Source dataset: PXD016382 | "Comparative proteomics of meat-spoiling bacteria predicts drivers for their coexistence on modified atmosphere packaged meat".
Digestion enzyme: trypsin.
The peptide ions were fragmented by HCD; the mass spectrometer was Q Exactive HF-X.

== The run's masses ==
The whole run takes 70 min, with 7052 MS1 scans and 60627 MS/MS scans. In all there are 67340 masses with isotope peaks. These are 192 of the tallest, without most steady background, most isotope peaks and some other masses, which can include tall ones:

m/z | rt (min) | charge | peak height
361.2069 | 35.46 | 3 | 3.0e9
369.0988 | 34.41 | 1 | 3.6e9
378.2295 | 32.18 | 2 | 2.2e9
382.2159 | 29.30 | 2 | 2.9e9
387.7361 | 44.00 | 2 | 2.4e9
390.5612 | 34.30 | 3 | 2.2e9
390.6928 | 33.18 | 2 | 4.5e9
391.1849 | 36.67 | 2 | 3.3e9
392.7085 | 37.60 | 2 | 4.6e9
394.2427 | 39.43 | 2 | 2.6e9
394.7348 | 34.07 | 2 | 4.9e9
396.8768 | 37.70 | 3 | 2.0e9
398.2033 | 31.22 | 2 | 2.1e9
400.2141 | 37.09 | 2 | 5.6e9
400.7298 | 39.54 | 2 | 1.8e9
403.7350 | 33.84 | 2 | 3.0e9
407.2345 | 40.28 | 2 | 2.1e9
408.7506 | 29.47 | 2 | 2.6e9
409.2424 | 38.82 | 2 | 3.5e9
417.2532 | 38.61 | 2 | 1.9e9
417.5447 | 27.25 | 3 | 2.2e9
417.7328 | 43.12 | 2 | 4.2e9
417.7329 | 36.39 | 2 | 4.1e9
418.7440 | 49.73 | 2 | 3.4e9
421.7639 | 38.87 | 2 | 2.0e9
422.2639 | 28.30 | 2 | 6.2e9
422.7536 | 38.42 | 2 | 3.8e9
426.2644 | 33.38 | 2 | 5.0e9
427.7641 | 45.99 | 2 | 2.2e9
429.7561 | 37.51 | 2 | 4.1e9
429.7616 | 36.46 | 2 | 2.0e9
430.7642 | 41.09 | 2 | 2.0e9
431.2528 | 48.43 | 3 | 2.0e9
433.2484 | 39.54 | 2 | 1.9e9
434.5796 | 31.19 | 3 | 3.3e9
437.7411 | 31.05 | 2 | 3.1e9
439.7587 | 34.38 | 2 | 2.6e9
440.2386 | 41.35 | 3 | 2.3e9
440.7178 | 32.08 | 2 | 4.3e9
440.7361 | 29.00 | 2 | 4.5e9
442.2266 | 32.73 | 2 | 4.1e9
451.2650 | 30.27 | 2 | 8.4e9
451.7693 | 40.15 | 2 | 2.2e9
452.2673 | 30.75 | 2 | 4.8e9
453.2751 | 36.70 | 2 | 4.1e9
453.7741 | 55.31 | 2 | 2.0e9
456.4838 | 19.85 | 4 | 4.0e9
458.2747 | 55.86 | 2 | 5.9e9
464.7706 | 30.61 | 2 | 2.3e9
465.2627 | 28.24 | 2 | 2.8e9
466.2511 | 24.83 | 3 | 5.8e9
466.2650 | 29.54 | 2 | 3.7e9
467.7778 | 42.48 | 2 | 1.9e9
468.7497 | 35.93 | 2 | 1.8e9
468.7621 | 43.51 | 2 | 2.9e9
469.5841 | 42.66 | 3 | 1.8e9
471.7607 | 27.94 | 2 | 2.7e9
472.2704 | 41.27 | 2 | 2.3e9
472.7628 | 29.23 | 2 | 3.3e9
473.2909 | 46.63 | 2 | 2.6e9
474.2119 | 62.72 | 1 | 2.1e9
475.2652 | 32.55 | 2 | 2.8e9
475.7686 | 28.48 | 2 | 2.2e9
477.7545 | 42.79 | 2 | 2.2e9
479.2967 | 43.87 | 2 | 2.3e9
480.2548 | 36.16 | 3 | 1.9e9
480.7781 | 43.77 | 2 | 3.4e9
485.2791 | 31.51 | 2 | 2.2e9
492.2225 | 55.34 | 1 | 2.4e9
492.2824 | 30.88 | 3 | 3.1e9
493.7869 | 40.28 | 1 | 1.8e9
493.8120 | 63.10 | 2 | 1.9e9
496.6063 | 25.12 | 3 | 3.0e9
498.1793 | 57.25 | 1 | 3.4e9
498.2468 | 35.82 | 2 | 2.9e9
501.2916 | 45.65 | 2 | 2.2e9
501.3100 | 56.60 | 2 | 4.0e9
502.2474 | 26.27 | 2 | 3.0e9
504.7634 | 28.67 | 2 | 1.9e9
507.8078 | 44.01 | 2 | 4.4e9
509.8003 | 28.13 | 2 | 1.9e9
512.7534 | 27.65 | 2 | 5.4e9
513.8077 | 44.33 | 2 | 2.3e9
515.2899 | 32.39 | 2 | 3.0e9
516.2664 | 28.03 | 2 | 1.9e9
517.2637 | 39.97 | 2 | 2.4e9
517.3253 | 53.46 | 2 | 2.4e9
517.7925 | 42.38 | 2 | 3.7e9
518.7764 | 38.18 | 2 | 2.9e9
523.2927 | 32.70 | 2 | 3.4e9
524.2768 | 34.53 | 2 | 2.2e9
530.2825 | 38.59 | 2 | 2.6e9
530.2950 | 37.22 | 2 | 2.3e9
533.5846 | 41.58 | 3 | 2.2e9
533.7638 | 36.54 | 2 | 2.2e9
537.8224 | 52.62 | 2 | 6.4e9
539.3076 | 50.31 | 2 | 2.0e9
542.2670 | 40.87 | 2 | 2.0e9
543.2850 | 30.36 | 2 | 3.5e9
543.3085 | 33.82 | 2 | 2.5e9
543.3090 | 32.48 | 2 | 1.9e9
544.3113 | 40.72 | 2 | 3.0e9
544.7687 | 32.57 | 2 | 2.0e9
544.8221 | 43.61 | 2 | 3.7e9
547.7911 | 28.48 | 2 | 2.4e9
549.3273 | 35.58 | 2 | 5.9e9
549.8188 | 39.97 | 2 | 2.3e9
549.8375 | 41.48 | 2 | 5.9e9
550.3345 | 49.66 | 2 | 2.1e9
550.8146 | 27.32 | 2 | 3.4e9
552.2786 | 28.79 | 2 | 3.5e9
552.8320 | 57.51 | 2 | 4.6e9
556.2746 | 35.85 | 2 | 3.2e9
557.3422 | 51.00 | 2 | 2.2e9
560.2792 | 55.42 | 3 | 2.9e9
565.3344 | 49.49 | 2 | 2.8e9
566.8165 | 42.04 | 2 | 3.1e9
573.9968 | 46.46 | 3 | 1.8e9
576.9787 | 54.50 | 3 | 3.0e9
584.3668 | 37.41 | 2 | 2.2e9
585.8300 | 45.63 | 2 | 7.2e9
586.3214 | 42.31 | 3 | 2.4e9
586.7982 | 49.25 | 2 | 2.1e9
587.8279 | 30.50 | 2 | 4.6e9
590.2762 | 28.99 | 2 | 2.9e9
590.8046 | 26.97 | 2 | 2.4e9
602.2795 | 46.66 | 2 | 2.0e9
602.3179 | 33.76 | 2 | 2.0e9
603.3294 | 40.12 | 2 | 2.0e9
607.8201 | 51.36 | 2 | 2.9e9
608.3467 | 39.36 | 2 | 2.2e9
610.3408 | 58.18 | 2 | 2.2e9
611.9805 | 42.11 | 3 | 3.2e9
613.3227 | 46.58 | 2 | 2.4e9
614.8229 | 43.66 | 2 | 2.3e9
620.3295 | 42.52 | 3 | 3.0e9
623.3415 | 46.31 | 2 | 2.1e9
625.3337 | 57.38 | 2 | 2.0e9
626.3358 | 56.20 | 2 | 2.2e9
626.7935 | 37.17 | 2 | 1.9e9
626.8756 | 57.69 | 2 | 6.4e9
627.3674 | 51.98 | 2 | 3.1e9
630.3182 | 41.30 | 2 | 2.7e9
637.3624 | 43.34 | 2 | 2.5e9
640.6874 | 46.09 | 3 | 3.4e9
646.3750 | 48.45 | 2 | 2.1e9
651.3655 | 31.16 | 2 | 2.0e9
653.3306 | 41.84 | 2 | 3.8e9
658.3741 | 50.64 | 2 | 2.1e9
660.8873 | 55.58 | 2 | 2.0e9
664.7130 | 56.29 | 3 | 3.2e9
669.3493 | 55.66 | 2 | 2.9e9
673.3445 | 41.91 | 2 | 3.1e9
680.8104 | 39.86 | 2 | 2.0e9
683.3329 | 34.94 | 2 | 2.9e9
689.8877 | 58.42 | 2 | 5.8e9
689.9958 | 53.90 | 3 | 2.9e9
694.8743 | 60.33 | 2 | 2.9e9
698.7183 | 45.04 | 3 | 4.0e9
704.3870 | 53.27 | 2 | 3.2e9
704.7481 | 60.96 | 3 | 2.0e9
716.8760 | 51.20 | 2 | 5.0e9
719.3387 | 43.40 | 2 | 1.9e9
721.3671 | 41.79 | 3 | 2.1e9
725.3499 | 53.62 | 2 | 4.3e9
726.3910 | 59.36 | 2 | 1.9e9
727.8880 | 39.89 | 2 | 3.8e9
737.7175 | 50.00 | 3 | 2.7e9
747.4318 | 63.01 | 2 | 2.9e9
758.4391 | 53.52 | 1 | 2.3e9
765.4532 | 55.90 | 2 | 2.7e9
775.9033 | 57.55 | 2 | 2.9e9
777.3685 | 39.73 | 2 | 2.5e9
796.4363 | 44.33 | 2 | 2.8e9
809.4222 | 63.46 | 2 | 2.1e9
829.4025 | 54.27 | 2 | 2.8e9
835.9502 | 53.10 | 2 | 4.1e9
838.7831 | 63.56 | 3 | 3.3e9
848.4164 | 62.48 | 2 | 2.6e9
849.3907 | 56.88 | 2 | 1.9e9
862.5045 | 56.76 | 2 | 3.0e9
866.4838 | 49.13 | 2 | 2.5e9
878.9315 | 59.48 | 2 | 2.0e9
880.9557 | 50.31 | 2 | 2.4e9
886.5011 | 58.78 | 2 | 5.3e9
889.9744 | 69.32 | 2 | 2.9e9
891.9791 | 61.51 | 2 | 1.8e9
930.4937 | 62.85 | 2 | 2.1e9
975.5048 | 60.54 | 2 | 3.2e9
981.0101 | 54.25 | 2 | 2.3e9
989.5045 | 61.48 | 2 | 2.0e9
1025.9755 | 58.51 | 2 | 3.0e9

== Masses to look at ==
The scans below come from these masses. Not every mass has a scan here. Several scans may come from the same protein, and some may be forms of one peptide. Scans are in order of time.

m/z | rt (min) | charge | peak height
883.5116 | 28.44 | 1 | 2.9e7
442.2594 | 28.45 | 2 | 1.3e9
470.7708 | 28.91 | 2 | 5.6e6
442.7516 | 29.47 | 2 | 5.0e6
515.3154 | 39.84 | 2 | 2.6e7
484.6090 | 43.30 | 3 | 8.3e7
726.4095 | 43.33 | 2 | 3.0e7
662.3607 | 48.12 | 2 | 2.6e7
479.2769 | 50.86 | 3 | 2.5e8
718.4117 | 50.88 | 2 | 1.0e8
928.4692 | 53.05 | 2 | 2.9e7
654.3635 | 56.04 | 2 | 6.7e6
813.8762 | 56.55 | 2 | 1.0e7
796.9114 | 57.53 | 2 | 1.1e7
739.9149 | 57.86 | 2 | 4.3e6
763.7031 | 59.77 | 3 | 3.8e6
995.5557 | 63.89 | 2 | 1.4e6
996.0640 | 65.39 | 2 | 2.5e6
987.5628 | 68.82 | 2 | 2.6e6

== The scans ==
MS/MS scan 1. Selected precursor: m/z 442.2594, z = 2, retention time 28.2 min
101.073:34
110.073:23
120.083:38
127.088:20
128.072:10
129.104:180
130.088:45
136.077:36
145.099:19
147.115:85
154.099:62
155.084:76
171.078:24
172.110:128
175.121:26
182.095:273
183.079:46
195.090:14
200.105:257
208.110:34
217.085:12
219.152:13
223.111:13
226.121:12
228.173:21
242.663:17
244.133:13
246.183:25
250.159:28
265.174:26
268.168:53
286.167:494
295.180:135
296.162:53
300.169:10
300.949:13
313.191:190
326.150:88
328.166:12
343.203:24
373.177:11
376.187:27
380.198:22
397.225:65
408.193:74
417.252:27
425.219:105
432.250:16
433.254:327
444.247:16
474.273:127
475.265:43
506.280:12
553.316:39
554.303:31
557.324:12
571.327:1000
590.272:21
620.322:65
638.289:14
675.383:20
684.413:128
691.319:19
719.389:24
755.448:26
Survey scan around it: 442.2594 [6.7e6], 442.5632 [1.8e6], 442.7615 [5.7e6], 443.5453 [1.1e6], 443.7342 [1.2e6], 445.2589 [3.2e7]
Interpretation: QAIPGGNVK
ID confidence: confident, 99%
Next best: none close
Marked peaks: 147.115 y1+ | 246.183 y2+ | 417.252 y4+ | 474.273 y5+ | 571.327 y6+ | 286.167 y6++ | 684.413 y7+ | 755.448 y8+ | 200.105 b2+ | 313.191 b3+ | 129.104 y1-H2O+ | 130.088 y1-NH3+ | 228.173 y2-H2O+ | 343.203 y3-NH3+ | 554.303 y6-NH3+ | 182.095 b2-H2O+ | 183.079 b2-NH3+ | 295.180 b3-H2O+ | 296.162 b3-NH3+ | 506.280 b6-H2O+ | 620.322 b7-H2O+ | 719.389 b8-H2O+ | 101.073 a1+ | 172.110 a2+ | 433.254 p-H2O++ | 127.088 internal PG-CO | 155.084 internal PG | 268.168 internal IPG | 326.150 internal PGGN | 328.166 internal GGNV | 425.219 internal PGGNV

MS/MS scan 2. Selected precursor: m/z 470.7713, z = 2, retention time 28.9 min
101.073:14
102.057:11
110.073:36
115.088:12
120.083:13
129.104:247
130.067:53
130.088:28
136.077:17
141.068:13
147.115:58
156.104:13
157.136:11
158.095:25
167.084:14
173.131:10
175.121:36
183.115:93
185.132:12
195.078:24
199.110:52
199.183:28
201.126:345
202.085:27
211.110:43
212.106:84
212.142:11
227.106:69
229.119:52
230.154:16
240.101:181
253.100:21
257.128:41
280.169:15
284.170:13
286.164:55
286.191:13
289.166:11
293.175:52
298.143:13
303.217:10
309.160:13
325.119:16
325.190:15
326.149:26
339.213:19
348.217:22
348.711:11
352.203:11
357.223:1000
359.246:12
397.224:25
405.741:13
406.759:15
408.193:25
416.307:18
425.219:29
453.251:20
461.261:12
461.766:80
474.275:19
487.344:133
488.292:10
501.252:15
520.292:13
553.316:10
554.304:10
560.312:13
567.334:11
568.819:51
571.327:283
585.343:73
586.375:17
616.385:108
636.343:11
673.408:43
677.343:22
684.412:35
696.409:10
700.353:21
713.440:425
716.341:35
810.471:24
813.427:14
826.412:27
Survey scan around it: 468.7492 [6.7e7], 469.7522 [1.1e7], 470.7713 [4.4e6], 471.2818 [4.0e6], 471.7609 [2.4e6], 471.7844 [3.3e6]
Against scan 1, the neutral mass is about 57.02 Da heavier. The peaks in common include that scan's y1+, y5+, y6+, y6++ and y7+. Moved by the same mass: that scan's b2+ to 257.128.
Interpretation: [Carbamidomethyl]-QAIPGGNVK
ID confidence: tentative, 55%
Next best: none close
Marked peaks: 147.115 y1+ | 474.275 y5+ | 571.327 y6+ | 286.164 y6++ | 684.412 y7+ | 257.128 b2+ | 129.104 y1-H2O+ | 130.088 y1-NH3+ | 554.304 y6-NH3+ | 240.101 b2-NH3+ | 352.203 b3-H2O+ | 677.343 b7-H2O+ | 158.095 a1+ | 461.766 p-H2O++ | 101.073 immonium Q

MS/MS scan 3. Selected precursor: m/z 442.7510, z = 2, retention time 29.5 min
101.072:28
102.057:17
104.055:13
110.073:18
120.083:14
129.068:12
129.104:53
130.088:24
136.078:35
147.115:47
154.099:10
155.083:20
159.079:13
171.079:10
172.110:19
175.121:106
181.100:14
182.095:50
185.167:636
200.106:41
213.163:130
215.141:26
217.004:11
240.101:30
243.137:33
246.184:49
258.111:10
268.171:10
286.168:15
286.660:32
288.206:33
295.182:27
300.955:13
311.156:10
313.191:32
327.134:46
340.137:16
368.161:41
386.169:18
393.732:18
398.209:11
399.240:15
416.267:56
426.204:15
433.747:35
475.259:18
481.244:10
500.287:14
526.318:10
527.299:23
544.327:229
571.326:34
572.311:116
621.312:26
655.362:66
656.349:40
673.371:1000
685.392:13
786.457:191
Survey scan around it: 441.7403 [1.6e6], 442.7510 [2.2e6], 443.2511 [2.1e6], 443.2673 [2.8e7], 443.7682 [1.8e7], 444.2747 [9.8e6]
Relative to scan 1, this peptide measures about 0.98 Da heavier. Recurring here: scan 1's b2+, b3+, y1+ and y2+. Shifted by that mass, divided by the ion's charge: scan 1's y5+ to 475.259, y6+ to 572.311, y6++ to 286.660, y7+ to 685.392.
Interpretation: QAIPGGN[Deamidated]VK
ID confidence: leaning, 75%
Next best: none close
Marked peaks: 147.115 y1+ | 246.184 y2+ | 475.259 y5+ | 572.311 y6+ | 286.660 y6++ | 685.392 y7+ | 200.106 b2+ | 313.191 b3+ | 129.104 y1-H2O+ | 130.088 y1-NH3+ | 182.095 b2-H2O+ | 295.182 b3-H2O+ | 621.312 b7-H2O+ | 101.072 a1+ | 172.110 a2+ | 433.747 p-H2O++

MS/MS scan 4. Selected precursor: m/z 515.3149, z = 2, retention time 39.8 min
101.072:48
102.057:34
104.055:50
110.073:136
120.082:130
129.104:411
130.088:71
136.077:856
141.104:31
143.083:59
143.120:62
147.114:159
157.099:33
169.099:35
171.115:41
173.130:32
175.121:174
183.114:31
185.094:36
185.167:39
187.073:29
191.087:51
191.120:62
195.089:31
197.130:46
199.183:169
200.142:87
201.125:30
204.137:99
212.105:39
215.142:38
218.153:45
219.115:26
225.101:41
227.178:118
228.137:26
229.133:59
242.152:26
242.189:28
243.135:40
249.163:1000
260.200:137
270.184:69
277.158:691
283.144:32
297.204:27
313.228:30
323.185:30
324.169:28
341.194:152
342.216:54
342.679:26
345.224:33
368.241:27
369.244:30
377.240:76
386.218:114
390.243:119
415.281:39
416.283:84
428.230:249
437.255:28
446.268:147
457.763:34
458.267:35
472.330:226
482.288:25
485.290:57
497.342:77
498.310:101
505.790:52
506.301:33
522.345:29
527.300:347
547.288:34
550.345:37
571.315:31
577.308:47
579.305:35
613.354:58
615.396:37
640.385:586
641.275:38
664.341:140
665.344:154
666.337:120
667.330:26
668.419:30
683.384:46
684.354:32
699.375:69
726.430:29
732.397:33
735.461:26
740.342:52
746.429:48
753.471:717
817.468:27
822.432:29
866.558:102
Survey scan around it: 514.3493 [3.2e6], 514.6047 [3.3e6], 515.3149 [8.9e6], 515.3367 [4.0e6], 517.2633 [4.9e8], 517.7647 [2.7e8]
Interpretation: YLILVSHGK
ID confidence: confident, 99%
Next best: none close
Marked peaks: 147.114 y1+ | 204.137 y2+ | 341.194 y3+ | 428.230 y4+ | 527.300 y5+ | 640.385 y6+ | 753.471 y7+ | 377.240 y7++ | 866.558 y8+ | 277.158 b2+ | 390.243 b3+ | 129.104 y1-H2O+ | 130.088 y1-NH3+ | 323.185 y3-H2O+ | 324.169 y3-NH3+ | 735.461 y7-H2O+ | 249.163 a2+ | 195.089 internal HG | 199.183 internal LI-CO | 225.101 internal SH | 227.178 internal LI | 437.255 internal LVSH | 110.073 immonium H | 136.077 immonium Y

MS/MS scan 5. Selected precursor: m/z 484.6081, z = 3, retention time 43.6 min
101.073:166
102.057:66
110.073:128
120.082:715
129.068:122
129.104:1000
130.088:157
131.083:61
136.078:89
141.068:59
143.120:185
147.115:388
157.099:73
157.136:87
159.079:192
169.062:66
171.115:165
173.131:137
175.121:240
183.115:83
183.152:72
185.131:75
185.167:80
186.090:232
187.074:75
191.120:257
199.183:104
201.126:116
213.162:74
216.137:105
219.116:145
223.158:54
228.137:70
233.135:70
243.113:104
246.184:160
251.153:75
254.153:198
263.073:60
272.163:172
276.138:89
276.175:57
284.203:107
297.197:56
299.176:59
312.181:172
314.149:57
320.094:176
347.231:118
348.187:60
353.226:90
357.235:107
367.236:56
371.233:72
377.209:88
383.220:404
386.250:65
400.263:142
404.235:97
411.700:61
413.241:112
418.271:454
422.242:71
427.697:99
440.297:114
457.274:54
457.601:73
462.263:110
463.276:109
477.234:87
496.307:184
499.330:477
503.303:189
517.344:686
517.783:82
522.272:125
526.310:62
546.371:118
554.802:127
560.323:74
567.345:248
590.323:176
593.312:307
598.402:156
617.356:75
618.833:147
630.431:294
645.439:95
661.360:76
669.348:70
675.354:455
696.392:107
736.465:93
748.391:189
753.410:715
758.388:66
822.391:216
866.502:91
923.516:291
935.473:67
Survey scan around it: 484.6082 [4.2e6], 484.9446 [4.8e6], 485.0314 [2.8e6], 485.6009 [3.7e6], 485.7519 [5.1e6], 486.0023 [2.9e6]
Interpretation: KFAGVGDM[Oxidation]IVATVK
ID confidence: confident, 99%
Next best: none close
Marked peaks: 147.115 y1+ | 246.184 y2+ | 347.231 y3+ | 418.271 y4+ | 517.344 y5+ | 630.431 y6+ | 276.175 b2+ | 404.235 b4+ | 503.303 b5+ | 560.323 b6+ | 675.354 b7+ | 822.391 b8+ | 411.700 b8++ | 935.473 b9+ | 129.104 y1-H2O+ | 130.088 y1-NH3+ | 400.263 y4-H2O+ | 201.126 y4-NH3++ | 499.330 y5-H2O+ | 758.388 b8-CH4SO+ | 463.276 p-CH4SO+++ | 228.137 internal AGV | 254.153 internal VAT-H2O | 272.163 internal VAT | 276.138 internal FAG | 284.203 internal IVA | 320.094 internal GDM[Oxidation] | 371.233 internal VATV | 120.082 immonium F
Likely interfering peptide: SKVALVTGAGQGIGEAIAHR/4 at m/z 484.53, with 175.121 y1+ | 216.137 b2+ | 312.181 y2+ | 383.220 y3+ | 496.307 y4+ | 567.345 y5+ | 598.402 b6+ | 696.392 y6+ | 753.410 y7+ | 923.516 y9+

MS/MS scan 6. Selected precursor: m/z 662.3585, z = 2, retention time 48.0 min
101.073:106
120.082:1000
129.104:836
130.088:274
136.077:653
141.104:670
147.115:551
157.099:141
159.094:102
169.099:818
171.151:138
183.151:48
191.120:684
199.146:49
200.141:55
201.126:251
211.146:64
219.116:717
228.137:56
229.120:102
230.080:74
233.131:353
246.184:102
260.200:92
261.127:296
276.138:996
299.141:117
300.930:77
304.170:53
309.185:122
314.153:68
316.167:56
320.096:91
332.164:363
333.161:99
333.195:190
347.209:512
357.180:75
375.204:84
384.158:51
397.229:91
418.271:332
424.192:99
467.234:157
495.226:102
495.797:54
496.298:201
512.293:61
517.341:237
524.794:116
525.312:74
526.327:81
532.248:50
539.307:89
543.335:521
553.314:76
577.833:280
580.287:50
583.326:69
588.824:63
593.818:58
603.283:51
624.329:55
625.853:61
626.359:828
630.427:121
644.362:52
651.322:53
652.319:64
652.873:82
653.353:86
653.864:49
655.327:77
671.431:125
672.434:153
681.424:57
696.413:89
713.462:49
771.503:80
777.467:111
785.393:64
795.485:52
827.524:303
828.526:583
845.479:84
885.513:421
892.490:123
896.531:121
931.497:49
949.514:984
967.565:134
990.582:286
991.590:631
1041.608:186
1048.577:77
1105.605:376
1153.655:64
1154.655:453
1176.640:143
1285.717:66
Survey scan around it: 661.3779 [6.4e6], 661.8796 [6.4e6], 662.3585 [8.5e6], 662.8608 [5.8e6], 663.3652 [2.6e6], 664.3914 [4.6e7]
Against scan 5, this peptide measures about 128.10 Da lighter. Recurring here: that scan's y1+, y2+, y4+, y5+ and y6+. Shifted by that mass: that scan's b4+ to 276.138 (b3+ here), b5+ to 375.204 (b4+ here).
Interpretation: FAGVGDM[Oxidation]IVATVK
ID confidence: confident, 99%
Next best: none close
Marked peaks: 147.115 y1+ | 246.184 y2+ | 418.271 y4+ | 517.341 y5+ | 630.427 y6+ | 777.467 y7+ | 892.490 y8+ | 949.514 y9+ | 1048.577 y10+ | 524.794 y10++ | 1105.605 y11+ | 1176.640 y12+ | 588.824 y12++ | 219.116 b2+ | 276.138 b3+ | 375.204 b4+ | 129.104 y1-H2O+ | 130.088 y1-NH3+ | 713.462 y7-CH4SO+ | 885.513 y9-CH4SO+ | 931.497 y9-H2O+ | 1041.608 y11-CH4SO+ | 191.120 a2+ | 653.353 p-H2O++ | 228.137 internal AGV | 320.096 internal GDM[Oxidation] | 120.082 immonium F

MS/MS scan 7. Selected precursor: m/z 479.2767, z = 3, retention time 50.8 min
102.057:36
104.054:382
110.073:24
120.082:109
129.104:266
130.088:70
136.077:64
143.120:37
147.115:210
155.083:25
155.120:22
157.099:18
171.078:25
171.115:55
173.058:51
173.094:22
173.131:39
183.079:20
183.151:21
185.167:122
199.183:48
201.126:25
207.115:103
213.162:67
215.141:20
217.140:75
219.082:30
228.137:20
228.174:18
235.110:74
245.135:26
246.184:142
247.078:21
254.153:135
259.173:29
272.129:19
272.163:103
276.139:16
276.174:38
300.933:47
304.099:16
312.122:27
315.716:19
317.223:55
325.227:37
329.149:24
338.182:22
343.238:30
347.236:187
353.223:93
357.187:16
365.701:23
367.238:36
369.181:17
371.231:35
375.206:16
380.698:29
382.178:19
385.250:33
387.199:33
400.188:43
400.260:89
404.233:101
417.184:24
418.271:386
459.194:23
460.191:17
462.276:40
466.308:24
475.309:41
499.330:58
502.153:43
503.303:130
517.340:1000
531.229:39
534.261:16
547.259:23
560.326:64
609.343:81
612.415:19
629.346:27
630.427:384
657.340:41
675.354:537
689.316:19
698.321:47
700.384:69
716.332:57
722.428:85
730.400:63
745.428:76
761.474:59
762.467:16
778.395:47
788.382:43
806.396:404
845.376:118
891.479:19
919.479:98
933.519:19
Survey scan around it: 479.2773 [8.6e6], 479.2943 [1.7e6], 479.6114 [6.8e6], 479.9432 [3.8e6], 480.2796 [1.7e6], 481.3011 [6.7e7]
Relative to scan 5, the neutral mass is about 15.99 Da lighter. Shared peaks include that scan's b6+, b7+, y1+, y2+, y3+, y4+, y5+ and y6+. Shifted by that mass: scan 5's b8+ to 806.396, b9+ to 919.479.
Interpretation: KFAGVGDMIVATVK
ID confidence: confident, 99%
Next best: none close
Marked peaks: 147.115 y1+ | 246.184 y2+ | 347.236 y3+ | 418.271 y4+ | 517.340 y5+ | 259.173 y5++ | 630.427 y6+ | 315.716 y6++ | 761.474 y7+ | 933.519 y9+ | 276.174 b2+ | 404.233 b4+ | 503.303 b5+ | 560.326 b6+ | 675.354 b7+ | 338.182 b7++ | 806.396 b8+ | 919.479 b9+ | 129.104 y1-H2O+ | 130.088 y1-NH3+ | 228.174 y2-H2O+ | 400.260 y4-H2O+ | 201.126 y4-NH3++ | 499.330 y5-H2O+ | 612.415 y6-H2O+ | 657.340 b7-H2O+ | 788.382 b8-H2O+ | 475.309 a5+ | 778.395 a8+ | 143.120 internal VA-CO | 155.083 internal AT-H2O | 157.099 internal GV | 171.115 internal VA | 173.058 internal GD | 173.094 internal AT | 185.167 internal IV-CO | 213.162 internal IV | 217.140 internal MI-CO | 219.082 internal DM-CO | 228.137 internal AGV | 245.135 internal MI | 247.078 internal DM | 254.153 internal VAT-H2O | 272.129 internal VGD | 272.163 internal VAT | 276.139 internal FAG | 304.099 internal GDM | 329.149 internal GVGD | 371.231 internal VATV | 375.206 internal FAGV | 385.250 internal IVAT | 417.184 internal GDMI | 104.054 immonium M | 120.082 immonium F

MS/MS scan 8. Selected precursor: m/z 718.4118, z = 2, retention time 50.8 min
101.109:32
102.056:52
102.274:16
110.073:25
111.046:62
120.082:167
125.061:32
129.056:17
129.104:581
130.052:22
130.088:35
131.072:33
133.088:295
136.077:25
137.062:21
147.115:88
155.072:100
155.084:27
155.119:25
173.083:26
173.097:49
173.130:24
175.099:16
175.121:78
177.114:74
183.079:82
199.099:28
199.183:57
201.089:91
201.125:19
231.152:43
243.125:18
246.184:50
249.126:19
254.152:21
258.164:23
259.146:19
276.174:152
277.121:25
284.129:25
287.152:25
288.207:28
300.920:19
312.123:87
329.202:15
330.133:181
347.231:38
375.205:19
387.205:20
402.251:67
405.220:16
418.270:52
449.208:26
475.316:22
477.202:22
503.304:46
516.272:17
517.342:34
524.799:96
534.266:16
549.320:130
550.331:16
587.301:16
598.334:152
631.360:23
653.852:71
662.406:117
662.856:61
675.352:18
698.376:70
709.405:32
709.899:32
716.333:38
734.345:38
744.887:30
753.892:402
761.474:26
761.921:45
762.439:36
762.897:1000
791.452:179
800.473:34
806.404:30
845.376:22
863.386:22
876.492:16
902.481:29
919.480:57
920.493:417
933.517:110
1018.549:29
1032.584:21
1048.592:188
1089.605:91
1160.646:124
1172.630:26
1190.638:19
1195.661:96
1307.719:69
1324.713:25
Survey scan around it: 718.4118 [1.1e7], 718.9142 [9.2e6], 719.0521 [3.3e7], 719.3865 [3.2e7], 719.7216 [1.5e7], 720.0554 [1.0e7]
Same neutral mass as scan 7, at another charge and at about the same time. Shared peaks include scan 7's b9+, y1+, y2+, y3+, y4+, y5+, y7+ and y9+.
Interpretation: KFAGVGDMIVATVK
ID confidence: confident, 99%
Next best: none close
Marked peaks: 147.115 y1+ | 246.184 y2+ | 347.231 y3+ | 418.270 y4+ | 517.342 y5+ | 761.474 y7+ | 876.492 y8+ | 933.517 y9+ | 1032.584 y10+ | 1089.605 y11+ | 1160.646 y12+ | 1307.719 y13+ | 276.174 b2+ | 503.304 b5+ | 675.352 b7+ | 919.480 b9+ | 1018.549 b10+ | 1190.638 b12+ | 129.104 y1-H2O+ | 130.088 y1-NH3+ | 258.164 b2-H2O+ | 259.146 b2-NH3+ | 329.202 b3-H2O+ | 387.205 b4-NH3+ | 1172.630 b12-H2O+ | 101.109 a1+ | 709.405 p-H2O++ | 709.899 p-NH3++ | 120.082 immonium F

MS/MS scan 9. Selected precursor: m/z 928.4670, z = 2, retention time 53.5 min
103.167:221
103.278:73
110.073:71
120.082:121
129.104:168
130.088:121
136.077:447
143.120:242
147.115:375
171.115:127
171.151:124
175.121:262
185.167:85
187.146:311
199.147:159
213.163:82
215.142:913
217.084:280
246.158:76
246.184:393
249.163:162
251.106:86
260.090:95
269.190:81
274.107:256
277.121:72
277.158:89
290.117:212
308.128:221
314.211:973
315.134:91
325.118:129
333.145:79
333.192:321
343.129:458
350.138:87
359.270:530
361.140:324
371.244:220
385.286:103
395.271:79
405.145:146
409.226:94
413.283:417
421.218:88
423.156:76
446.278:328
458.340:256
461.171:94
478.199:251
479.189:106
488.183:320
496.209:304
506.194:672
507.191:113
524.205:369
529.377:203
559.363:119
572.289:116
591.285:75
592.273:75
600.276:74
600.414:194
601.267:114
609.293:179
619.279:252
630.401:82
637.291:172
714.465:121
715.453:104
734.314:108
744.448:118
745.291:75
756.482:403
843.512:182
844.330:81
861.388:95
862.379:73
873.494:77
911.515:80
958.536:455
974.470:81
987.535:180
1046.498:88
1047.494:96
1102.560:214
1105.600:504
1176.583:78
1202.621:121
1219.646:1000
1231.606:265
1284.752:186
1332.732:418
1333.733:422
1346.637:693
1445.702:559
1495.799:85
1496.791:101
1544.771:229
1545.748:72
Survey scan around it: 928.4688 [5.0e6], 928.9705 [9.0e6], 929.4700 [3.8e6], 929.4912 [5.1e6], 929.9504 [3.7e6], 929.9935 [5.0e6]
Interpretation: TDGSYINFDENAAVIVK
ID confidence: confident, 99%
Next best: none close
Marked peaks: 147.115 y1+ | 246.184 y2+ | 359.270 y3+ | 458.340 y4+ | 529.377 y5+ | 600.414 y6+ | 714.465 y7+ | 843.512 y8+ | 958.536 y9+ | 1105.600 y10+ | 1219.646 y11+ | 1332.732 y12+ | 1495.799 y13+ | 217.084 b2+ | 274.107 b3+ | 361.140 b4+ | 524.205 b5+ | 637.291 b6+ | 129.104 y1-H2O+ | 130.088 y1-NH3+ | 1202.621 y11-NH3+ | 343.129 b4-H2O+ | 506.194 b5-H2O+ | 619.279 b6-H2O+ | 734.314 b7-NH3+ | 333.145 a4+ | 496.209 a5+ | 609.293 a6+ | 260.090 internal DGS | 290.117 internal GSY-H2O | 308.128 internal GSY | 315.134 internal ENA | 423.156 internal DGSY | 120.082 immonium F | 136.077 immonium Y | 1333.733 y12+ iso1 | 1496.791 y13+ iso1

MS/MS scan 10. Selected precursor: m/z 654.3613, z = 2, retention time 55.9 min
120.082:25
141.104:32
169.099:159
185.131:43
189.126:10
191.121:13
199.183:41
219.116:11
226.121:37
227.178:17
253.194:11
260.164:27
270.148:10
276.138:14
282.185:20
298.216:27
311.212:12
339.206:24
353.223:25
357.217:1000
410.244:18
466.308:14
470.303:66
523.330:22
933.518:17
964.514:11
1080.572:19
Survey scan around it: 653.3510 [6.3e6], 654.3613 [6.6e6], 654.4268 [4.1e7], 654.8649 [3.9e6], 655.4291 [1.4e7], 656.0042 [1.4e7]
Compared with scan 6, the neutral mass is about 15.99 Da lighter. The peaks in common include that scan's b2+ and b3+. Moved by the same mass: scan 6's y9+ to 933.518.
Interpretation: FAGVGDMIVATVK
ID confidence: fairly confident, 90%
Next best: none close
Marked peaks: 933.518 y9+ | 219.116 b2+ | 276.138 b3+ | 191.121 a2+ | 120.082 immonium F

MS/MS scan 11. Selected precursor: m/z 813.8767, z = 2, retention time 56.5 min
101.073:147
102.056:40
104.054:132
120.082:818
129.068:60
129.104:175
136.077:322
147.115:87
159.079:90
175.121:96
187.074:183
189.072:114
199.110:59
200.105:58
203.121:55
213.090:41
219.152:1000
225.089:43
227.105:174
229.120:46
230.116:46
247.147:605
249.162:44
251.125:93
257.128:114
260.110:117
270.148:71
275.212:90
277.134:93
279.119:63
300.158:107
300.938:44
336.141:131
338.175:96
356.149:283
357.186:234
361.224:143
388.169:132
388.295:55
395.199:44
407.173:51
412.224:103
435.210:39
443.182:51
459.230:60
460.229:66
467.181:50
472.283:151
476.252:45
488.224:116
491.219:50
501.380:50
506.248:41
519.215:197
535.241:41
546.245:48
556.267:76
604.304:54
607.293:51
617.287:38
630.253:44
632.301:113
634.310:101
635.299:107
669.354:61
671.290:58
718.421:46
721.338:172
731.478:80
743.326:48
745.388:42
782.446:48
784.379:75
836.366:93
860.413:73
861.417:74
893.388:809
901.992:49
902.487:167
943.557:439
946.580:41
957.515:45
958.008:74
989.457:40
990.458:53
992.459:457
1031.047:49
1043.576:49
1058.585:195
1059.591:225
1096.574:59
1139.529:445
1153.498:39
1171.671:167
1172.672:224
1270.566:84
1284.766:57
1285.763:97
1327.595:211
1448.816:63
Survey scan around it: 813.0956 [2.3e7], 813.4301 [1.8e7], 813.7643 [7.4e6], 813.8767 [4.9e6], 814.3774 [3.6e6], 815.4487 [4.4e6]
Interpretation: DALGMFVGDNMDSVR
ID confidence: confident, 99%
Next best: none close
Marked peaks: 175.121 y1+ | 361.224 y3+ | 476.252 y4+ | 607.293 y5+ | 721.338 y6+ | 836.366 y7+ | 893.388 y8+ | 992.459 y9+ | 1139.529 y10+ | 1270.566 y11+ | 1327.595 y12+ | 187.074 b2+ | 300.158 b3+ | 488.224 b5+ | 635.299 b6+ | 459.230 y4-NH3+ | 617.287 b6-H2O+ | 159.079 a2+ | 460.229 a5+ | 336.141 internal GMF | 104.054 immonium M | 120.082 immonium F
Likely interfering peptide: VFMGAQPEEYIIDPDTELLKK/3 at m/z 812.76, with 147.115 y1+ | 247.147 b2+ | 275.212 y2+ | 388.295 y3+ | 435.210 b4+ | 501.380 y4+ | 506.248 b5+ | 634.310 b6+ | 731.478 y6+ | 860.413 b8+ | 943.557 y8+ | 989.457 b9+ | 1058.585 y9+ | 1171.671 y10+

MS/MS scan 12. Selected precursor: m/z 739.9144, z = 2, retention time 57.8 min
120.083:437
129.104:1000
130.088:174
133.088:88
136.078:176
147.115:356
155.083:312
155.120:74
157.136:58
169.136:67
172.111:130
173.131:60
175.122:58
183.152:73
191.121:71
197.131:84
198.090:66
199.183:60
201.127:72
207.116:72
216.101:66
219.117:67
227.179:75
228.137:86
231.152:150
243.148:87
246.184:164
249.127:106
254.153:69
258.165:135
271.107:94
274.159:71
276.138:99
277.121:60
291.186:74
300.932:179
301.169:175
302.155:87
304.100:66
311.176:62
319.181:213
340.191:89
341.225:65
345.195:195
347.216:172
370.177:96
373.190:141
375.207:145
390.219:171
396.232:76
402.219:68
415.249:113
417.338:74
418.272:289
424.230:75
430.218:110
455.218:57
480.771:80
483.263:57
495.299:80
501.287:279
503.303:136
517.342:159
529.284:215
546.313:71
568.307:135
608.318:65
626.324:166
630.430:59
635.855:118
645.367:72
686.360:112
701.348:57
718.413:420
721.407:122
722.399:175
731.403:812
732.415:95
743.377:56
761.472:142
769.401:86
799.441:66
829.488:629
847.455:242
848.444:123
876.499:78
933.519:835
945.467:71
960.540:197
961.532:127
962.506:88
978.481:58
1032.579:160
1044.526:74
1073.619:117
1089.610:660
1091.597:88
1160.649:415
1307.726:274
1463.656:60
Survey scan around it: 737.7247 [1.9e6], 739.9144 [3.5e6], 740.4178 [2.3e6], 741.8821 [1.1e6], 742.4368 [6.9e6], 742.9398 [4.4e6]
Against scan 8, the neutral mass is about 43.01 Da heavier. The peaks in common include scan 8's y5+, y7+, y8+, y9+, y10+, y11+, y12+ and y13+. Moved by the same mass: scan 8's b2+ to 319.181, b5+ to 546.313.
Interpretation: [Carbamyl]-KFAGVGDMIVATVK
ID confidence: fairly confident, 90%
Next best: none close
Marked peaks: 147.115 y1+ | 246.184 y2+ | 418.272 y4+ | 517.342 y5+ | 630.430 y6+ | 761.472 y7+ | 876.499 y8+ | 933.519 y9+ | 1032.579 y10+ | 1089.610 y11+ | 1160.649 y12+ | 1307.726 y13+ | 172.111 b1+ | 319.181 b2+ | 390.219 b3+ | 546.313 b5+ | 129.104 y1-H2O+ | 130.088 y1-NH3+ | 645.367 y13-H2O++ | 301.169 b2-H2O+ | 302.155 b2-NH3+ | 373.190 b3-NH3+ | 430.218 b4-NH3+ | 529.284 b5-NH3+ | 945.467 b9-NH3+ | 1044.526 b10-NH3+ | 608.318 b12-H2O++ | 291.186 a2+ | 731.403 p-NH3++ | 173.131 internal TV-CO | 191.121 internal FA-CO | 201.127 internal TV | 219.117 internal FA | 228.137 internal AGV | 276.138 internal FAG | 304.100 internal GDM | 375.207 internal FAGV | 120.083 immonium F

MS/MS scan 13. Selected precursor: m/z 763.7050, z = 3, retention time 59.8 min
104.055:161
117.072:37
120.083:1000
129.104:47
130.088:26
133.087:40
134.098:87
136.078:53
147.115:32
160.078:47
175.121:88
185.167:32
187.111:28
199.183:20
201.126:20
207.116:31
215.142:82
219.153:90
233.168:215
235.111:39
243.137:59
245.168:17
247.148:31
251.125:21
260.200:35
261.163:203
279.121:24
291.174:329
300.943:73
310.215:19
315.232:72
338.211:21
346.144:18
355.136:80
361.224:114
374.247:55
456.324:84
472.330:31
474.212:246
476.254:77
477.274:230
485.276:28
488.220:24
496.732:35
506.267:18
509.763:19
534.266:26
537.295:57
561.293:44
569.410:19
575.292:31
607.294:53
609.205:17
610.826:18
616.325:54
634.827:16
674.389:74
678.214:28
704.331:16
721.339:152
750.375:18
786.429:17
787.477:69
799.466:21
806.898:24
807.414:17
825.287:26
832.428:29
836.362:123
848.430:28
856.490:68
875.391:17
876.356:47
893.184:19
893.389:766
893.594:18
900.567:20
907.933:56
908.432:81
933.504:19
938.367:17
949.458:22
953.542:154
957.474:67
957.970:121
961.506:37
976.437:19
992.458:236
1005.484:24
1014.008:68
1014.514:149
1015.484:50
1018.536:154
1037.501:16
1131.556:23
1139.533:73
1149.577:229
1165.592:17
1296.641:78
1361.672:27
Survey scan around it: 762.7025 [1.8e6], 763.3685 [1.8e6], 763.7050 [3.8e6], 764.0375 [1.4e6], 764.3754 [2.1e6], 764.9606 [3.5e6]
Interpretation: FSEGLKDALGMFVGDNMDSVR via the M+1 peak
ID confidence: confident, 99%
Next best: none close
Marked peaks: 175.121 y1+ | 361.224 y3+ | 476.254 y4+ | 607.294 y5+ | 721.339 y6+ | 836.362 y7+ | 893.389 y8+ | 992.458 y9+ | 496.732 y9++ | 1139.533 y10+ | 235.111 b2+ | 534.266 b5+ | 848.430 b8+ | 961.506 b9+ | 1018.536 b10+ | 509.763 b10++ | 1149.577 b11+ | 575.292 b11++ | 1296.641 b12+ | 875.391 y8-H2O+ | 876.356 y8-NH3+ | 488.220 y9-NH3++ | 346.144 b3-H2O+ | 1131.556 b11-H2O+ | 207.116 a2+ | 506.267 a5+ | 187.111 internal SV | 219.153 internal FV-CO | 247.148 internal FV | 251.125 internal MF-CO | 279.121 internal MF | 104.055 immonium M | 120.083 immonium F

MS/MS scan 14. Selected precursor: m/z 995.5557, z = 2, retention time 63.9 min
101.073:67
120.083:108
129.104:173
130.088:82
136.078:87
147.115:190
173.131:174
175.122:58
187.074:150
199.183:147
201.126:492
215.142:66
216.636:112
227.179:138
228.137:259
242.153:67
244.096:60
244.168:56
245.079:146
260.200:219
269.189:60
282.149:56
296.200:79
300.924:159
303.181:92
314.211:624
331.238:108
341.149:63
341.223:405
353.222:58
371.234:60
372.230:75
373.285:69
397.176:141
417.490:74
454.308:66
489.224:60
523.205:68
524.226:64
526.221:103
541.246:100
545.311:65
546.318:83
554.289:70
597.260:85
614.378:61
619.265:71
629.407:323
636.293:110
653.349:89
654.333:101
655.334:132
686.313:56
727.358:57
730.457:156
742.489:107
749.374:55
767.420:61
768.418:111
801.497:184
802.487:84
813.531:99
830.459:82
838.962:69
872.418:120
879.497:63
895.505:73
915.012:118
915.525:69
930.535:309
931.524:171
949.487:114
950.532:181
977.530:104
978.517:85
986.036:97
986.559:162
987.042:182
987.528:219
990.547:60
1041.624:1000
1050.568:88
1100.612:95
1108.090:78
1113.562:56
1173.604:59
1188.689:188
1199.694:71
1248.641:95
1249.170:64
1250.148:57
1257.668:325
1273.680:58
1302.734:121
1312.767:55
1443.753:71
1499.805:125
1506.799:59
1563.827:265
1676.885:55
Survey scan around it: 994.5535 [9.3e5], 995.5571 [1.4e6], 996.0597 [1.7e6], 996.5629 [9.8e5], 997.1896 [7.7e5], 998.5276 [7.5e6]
Interpretation: SIILGGM[Oxidation]NFPMALNAAILK
ID confidence: confident, 99%
Next best: none close
Marked peaks: 147.115 y1+ | 260.200 y2+ | 373.285 y3+ | 629.407 y6+ | 742.489 y7+ | 813.531 y8+ | 1041.624 y10+ | 1188.689 y11+ | 1302.734 y12+ | 1506.799 y14+ | 1563.827 y15+ | 838.962 y16++ | 895.505 y17++ | 201.126 b2+ | 314.211 b3+ | 949.487 b9+ | 1248.641 b12+ | 129.104 y1-H2O+ | 130.088 y1-NH3+ | 296.200 b3-H2O+ | 173.131 a2+ | 986.559 p-H2O++ | 987.042 p-NH3++ | 228.137 internal LGG | 341.223 internal ILGG | 120.083 immonium F

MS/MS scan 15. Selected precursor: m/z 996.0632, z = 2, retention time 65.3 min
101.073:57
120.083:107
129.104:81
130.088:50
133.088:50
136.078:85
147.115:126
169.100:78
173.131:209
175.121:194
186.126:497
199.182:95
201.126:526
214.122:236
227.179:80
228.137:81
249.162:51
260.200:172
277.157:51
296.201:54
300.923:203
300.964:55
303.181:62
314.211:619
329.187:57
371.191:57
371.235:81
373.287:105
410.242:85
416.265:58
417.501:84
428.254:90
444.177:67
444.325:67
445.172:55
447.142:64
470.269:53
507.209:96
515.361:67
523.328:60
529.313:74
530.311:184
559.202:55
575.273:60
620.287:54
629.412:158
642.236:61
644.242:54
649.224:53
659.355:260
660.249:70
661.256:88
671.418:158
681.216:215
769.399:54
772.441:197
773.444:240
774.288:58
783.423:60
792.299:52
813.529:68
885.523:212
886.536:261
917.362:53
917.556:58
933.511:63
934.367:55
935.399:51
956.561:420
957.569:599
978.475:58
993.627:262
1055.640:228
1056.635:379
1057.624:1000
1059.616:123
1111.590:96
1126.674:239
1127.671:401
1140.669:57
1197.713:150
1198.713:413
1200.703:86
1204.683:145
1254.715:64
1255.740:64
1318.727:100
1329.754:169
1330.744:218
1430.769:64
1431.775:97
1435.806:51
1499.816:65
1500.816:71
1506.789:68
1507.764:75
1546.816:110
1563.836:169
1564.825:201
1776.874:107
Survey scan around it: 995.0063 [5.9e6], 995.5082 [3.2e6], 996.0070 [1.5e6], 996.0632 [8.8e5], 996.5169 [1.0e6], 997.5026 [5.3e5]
Interpretation: SIILGGMNFPM[Oxidation]ALNAAILK via the M+1 peak
ID confidence: confident, 98%
Next best: none close
Marked peaks: 147.115 y1+ | 260.200 y2+ | 373.287 y3+ | 444.325 y4+ | 515.361 y5+ | 629.412 y6+ | 813.529 y8+ | 1057.624 y10+ | 529.313 y10++ | 1204.683 y11+ | 1318.727 y12+ | 1506.789 y14+ | 1563.836 y15+ | 201.126 b2+ | 314.211 b3+ | 129.104 y1-H2O+ | 130.088 y1-NH3+ | 993.627 y10-CH4SO+ | 1499.816 y15-CH4SO+ | 296.201 b3-H2O+ | 523.328 b6-H2O+ | 769.399 b8-NH3+ | 173.131 a2+ | 228.137 internal LGG | 120.083 immonium F | 1500.816 y15-CH4SO+ iso1

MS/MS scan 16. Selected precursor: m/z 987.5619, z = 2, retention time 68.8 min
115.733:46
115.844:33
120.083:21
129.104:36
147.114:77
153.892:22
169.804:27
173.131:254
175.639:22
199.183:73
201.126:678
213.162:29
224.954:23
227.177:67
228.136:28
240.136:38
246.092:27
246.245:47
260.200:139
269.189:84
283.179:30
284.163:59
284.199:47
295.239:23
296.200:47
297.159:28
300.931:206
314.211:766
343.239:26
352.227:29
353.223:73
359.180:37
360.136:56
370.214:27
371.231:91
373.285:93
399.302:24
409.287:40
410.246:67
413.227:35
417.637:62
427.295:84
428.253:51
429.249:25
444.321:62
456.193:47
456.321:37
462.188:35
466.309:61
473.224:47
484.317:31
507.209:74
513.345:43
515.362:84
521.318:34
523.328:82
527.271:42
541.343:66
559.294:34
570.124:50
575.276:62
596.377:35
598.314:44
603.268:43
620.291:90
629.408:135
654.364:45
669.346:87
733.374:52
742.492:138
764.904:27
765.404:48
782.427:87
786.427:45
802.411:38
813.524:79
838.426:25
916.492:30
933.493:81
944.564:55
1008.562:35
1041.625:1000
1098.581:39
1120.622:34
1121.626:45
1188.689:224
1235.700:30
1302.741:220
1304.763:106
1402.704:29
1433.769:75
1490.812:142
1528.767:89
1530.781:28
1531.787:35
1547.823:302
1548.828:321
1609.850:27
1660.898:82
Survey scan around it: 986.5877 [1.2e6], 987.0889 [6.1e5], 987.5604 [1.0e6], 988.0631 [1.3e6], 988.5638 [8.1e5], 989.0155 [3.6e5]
Against scan 14, this peptide measures about 15.99 Da lighter. Recurring here: that scan's y2+, y3+, y6+, y7+, y8+, y10+, y11+ and y12+. Moved by the same mass: that scan's b9+ to 933.493, y14+ to 1490.812, y15+ to 1547.823.
Interpretation: SIILGGMNFPMALNAAILK
ID confidence: confident, 99%
Next best: none close
Marked peaks: 147.114 y1+ | 260.200 y2+ | 373.285 y3+ | 444.321 y4+ | 515.362 y5+ | 629.408 y6+ | 742.492 y7+ | 813.524 y8+ | 944.564 y9+ | 1041.625 y10+ | 521.318 y10++ | 1188.689 y11+ | 1302.741 y12+ | 1433.769 y13+ | 1490.812 y14+ | 1547.823 y15+ | 1660.898 y16+ | 201.126 b2+ | 314.211 b3+ | 427.295 b4+ | 484.317 b5+ | 541.343 b6+ | 786.427 b8+ | 933.493 b9+ | 1530.781 b15+ | 129.104 y1-H2O+ | 296.200 b3-H2O+ | 409.287 b4-H2O+ | 466.309 b5-H2O+ | 523.328 b6-H2O+ | 654.364 b7-H2O+ | 173.131 a2+ | 399.302 a4+ | 456.321 a5+ | 513.345 a6+ | 199.183 internal II-CO | 227.177 internal II | 228.136 internal LN | 246.092 internal MN | 284.199 internal ILG | 359.180 internal LGGM | 360.136 internal GGMN | 370.214 internal ALNA | 413.227 internal PMAL | 527.271 internal PMALN | 120.083 immonium F | 1531.787 b15+ iso1 | 1548.828 y15+ iso1

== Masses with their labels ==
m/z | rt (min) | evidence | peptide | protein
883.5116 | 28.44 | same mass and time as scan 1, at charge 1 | QAIPGGNVK | rplN
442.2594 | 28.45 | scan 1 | QAIPGGNVK | rplN
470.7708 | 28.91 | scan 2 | [Carbamidomethyl]-QAIPGGNVK (uncertain) | rplN, if the peptide is right
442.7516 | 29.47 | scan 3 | QAIPGGN[Deamidated]VK (uncertain) | rplN, if the peptide is right
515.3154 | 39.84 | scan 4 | YLILVSHGK | PTS fructose transporter subunit IIA (A0AB35G0X1)
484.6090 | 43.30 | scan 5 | KFAGVGDM[Oxidation]IVATVK | rplN
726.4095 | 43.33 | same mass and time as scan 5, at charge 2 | KFAGVGDM[Oxidation]IVATVK | rplN
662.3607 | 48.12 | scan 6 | FAGVGDM[Oxidation]IVATVK | rplN
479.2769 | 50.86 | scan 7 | KFAGVGDMIVATVK | rplN
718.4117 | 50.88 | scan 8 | KFAGVGDMIVATVK | rplN
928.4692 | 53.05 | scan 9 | TDGSYINFDENAAVIVK | rplN
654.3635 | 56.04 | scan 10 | FAGVGDMIVATVK | rplN
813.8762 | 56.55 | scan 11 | DALGMFVGDNMDSVR | PTS fructose transporter subunit IIA (A0AB35G0X1)
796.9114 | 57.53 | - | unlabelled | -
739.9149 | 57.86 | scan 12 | [Carbamyl]-KFAGVGDMIVATVK | rplN
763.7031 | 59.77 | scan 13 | FSEGLKDALGMFVGDNMDSVR via the M+1 peak | PTS fructose transporter subunit IIA (A0AB35G0X1)
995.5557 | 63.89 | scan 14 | SIILGGM[Oxidation]NFPMALNAAILK | PTS fructose transporter subunit IIA (A0AB35G0X1)
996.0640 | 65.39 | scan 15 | SIILGGMNFPM[Oxidation]ALNAAILK via the M+1 peak | PTS fructose transporter subunit IIA (A0AB35G0X1)
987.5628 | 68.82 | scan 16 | SIILGGMNFPMALNAAILK | PTS fructose transporter subunit IIA (A0AB35G0X1)

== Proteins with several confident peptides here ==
- Scans 1, 5, 6, 7, 8, 9, 10 and 12: 4 peptides of Large ribosomal subunit protein uL14 (rplN, A0AB35G093). These scans cover residues 31-53 and 72-88 of its 122 residues. Scans 2 and 3 may belong here too.
- Scans 4, 11, 13, 14, 15 and 16: 4 peptides of PTS fructose transporter subunit IIA (KII88_07925, A0AB35G0X1). These scans cover residues 3-32 and 90-108 of its 144 residues.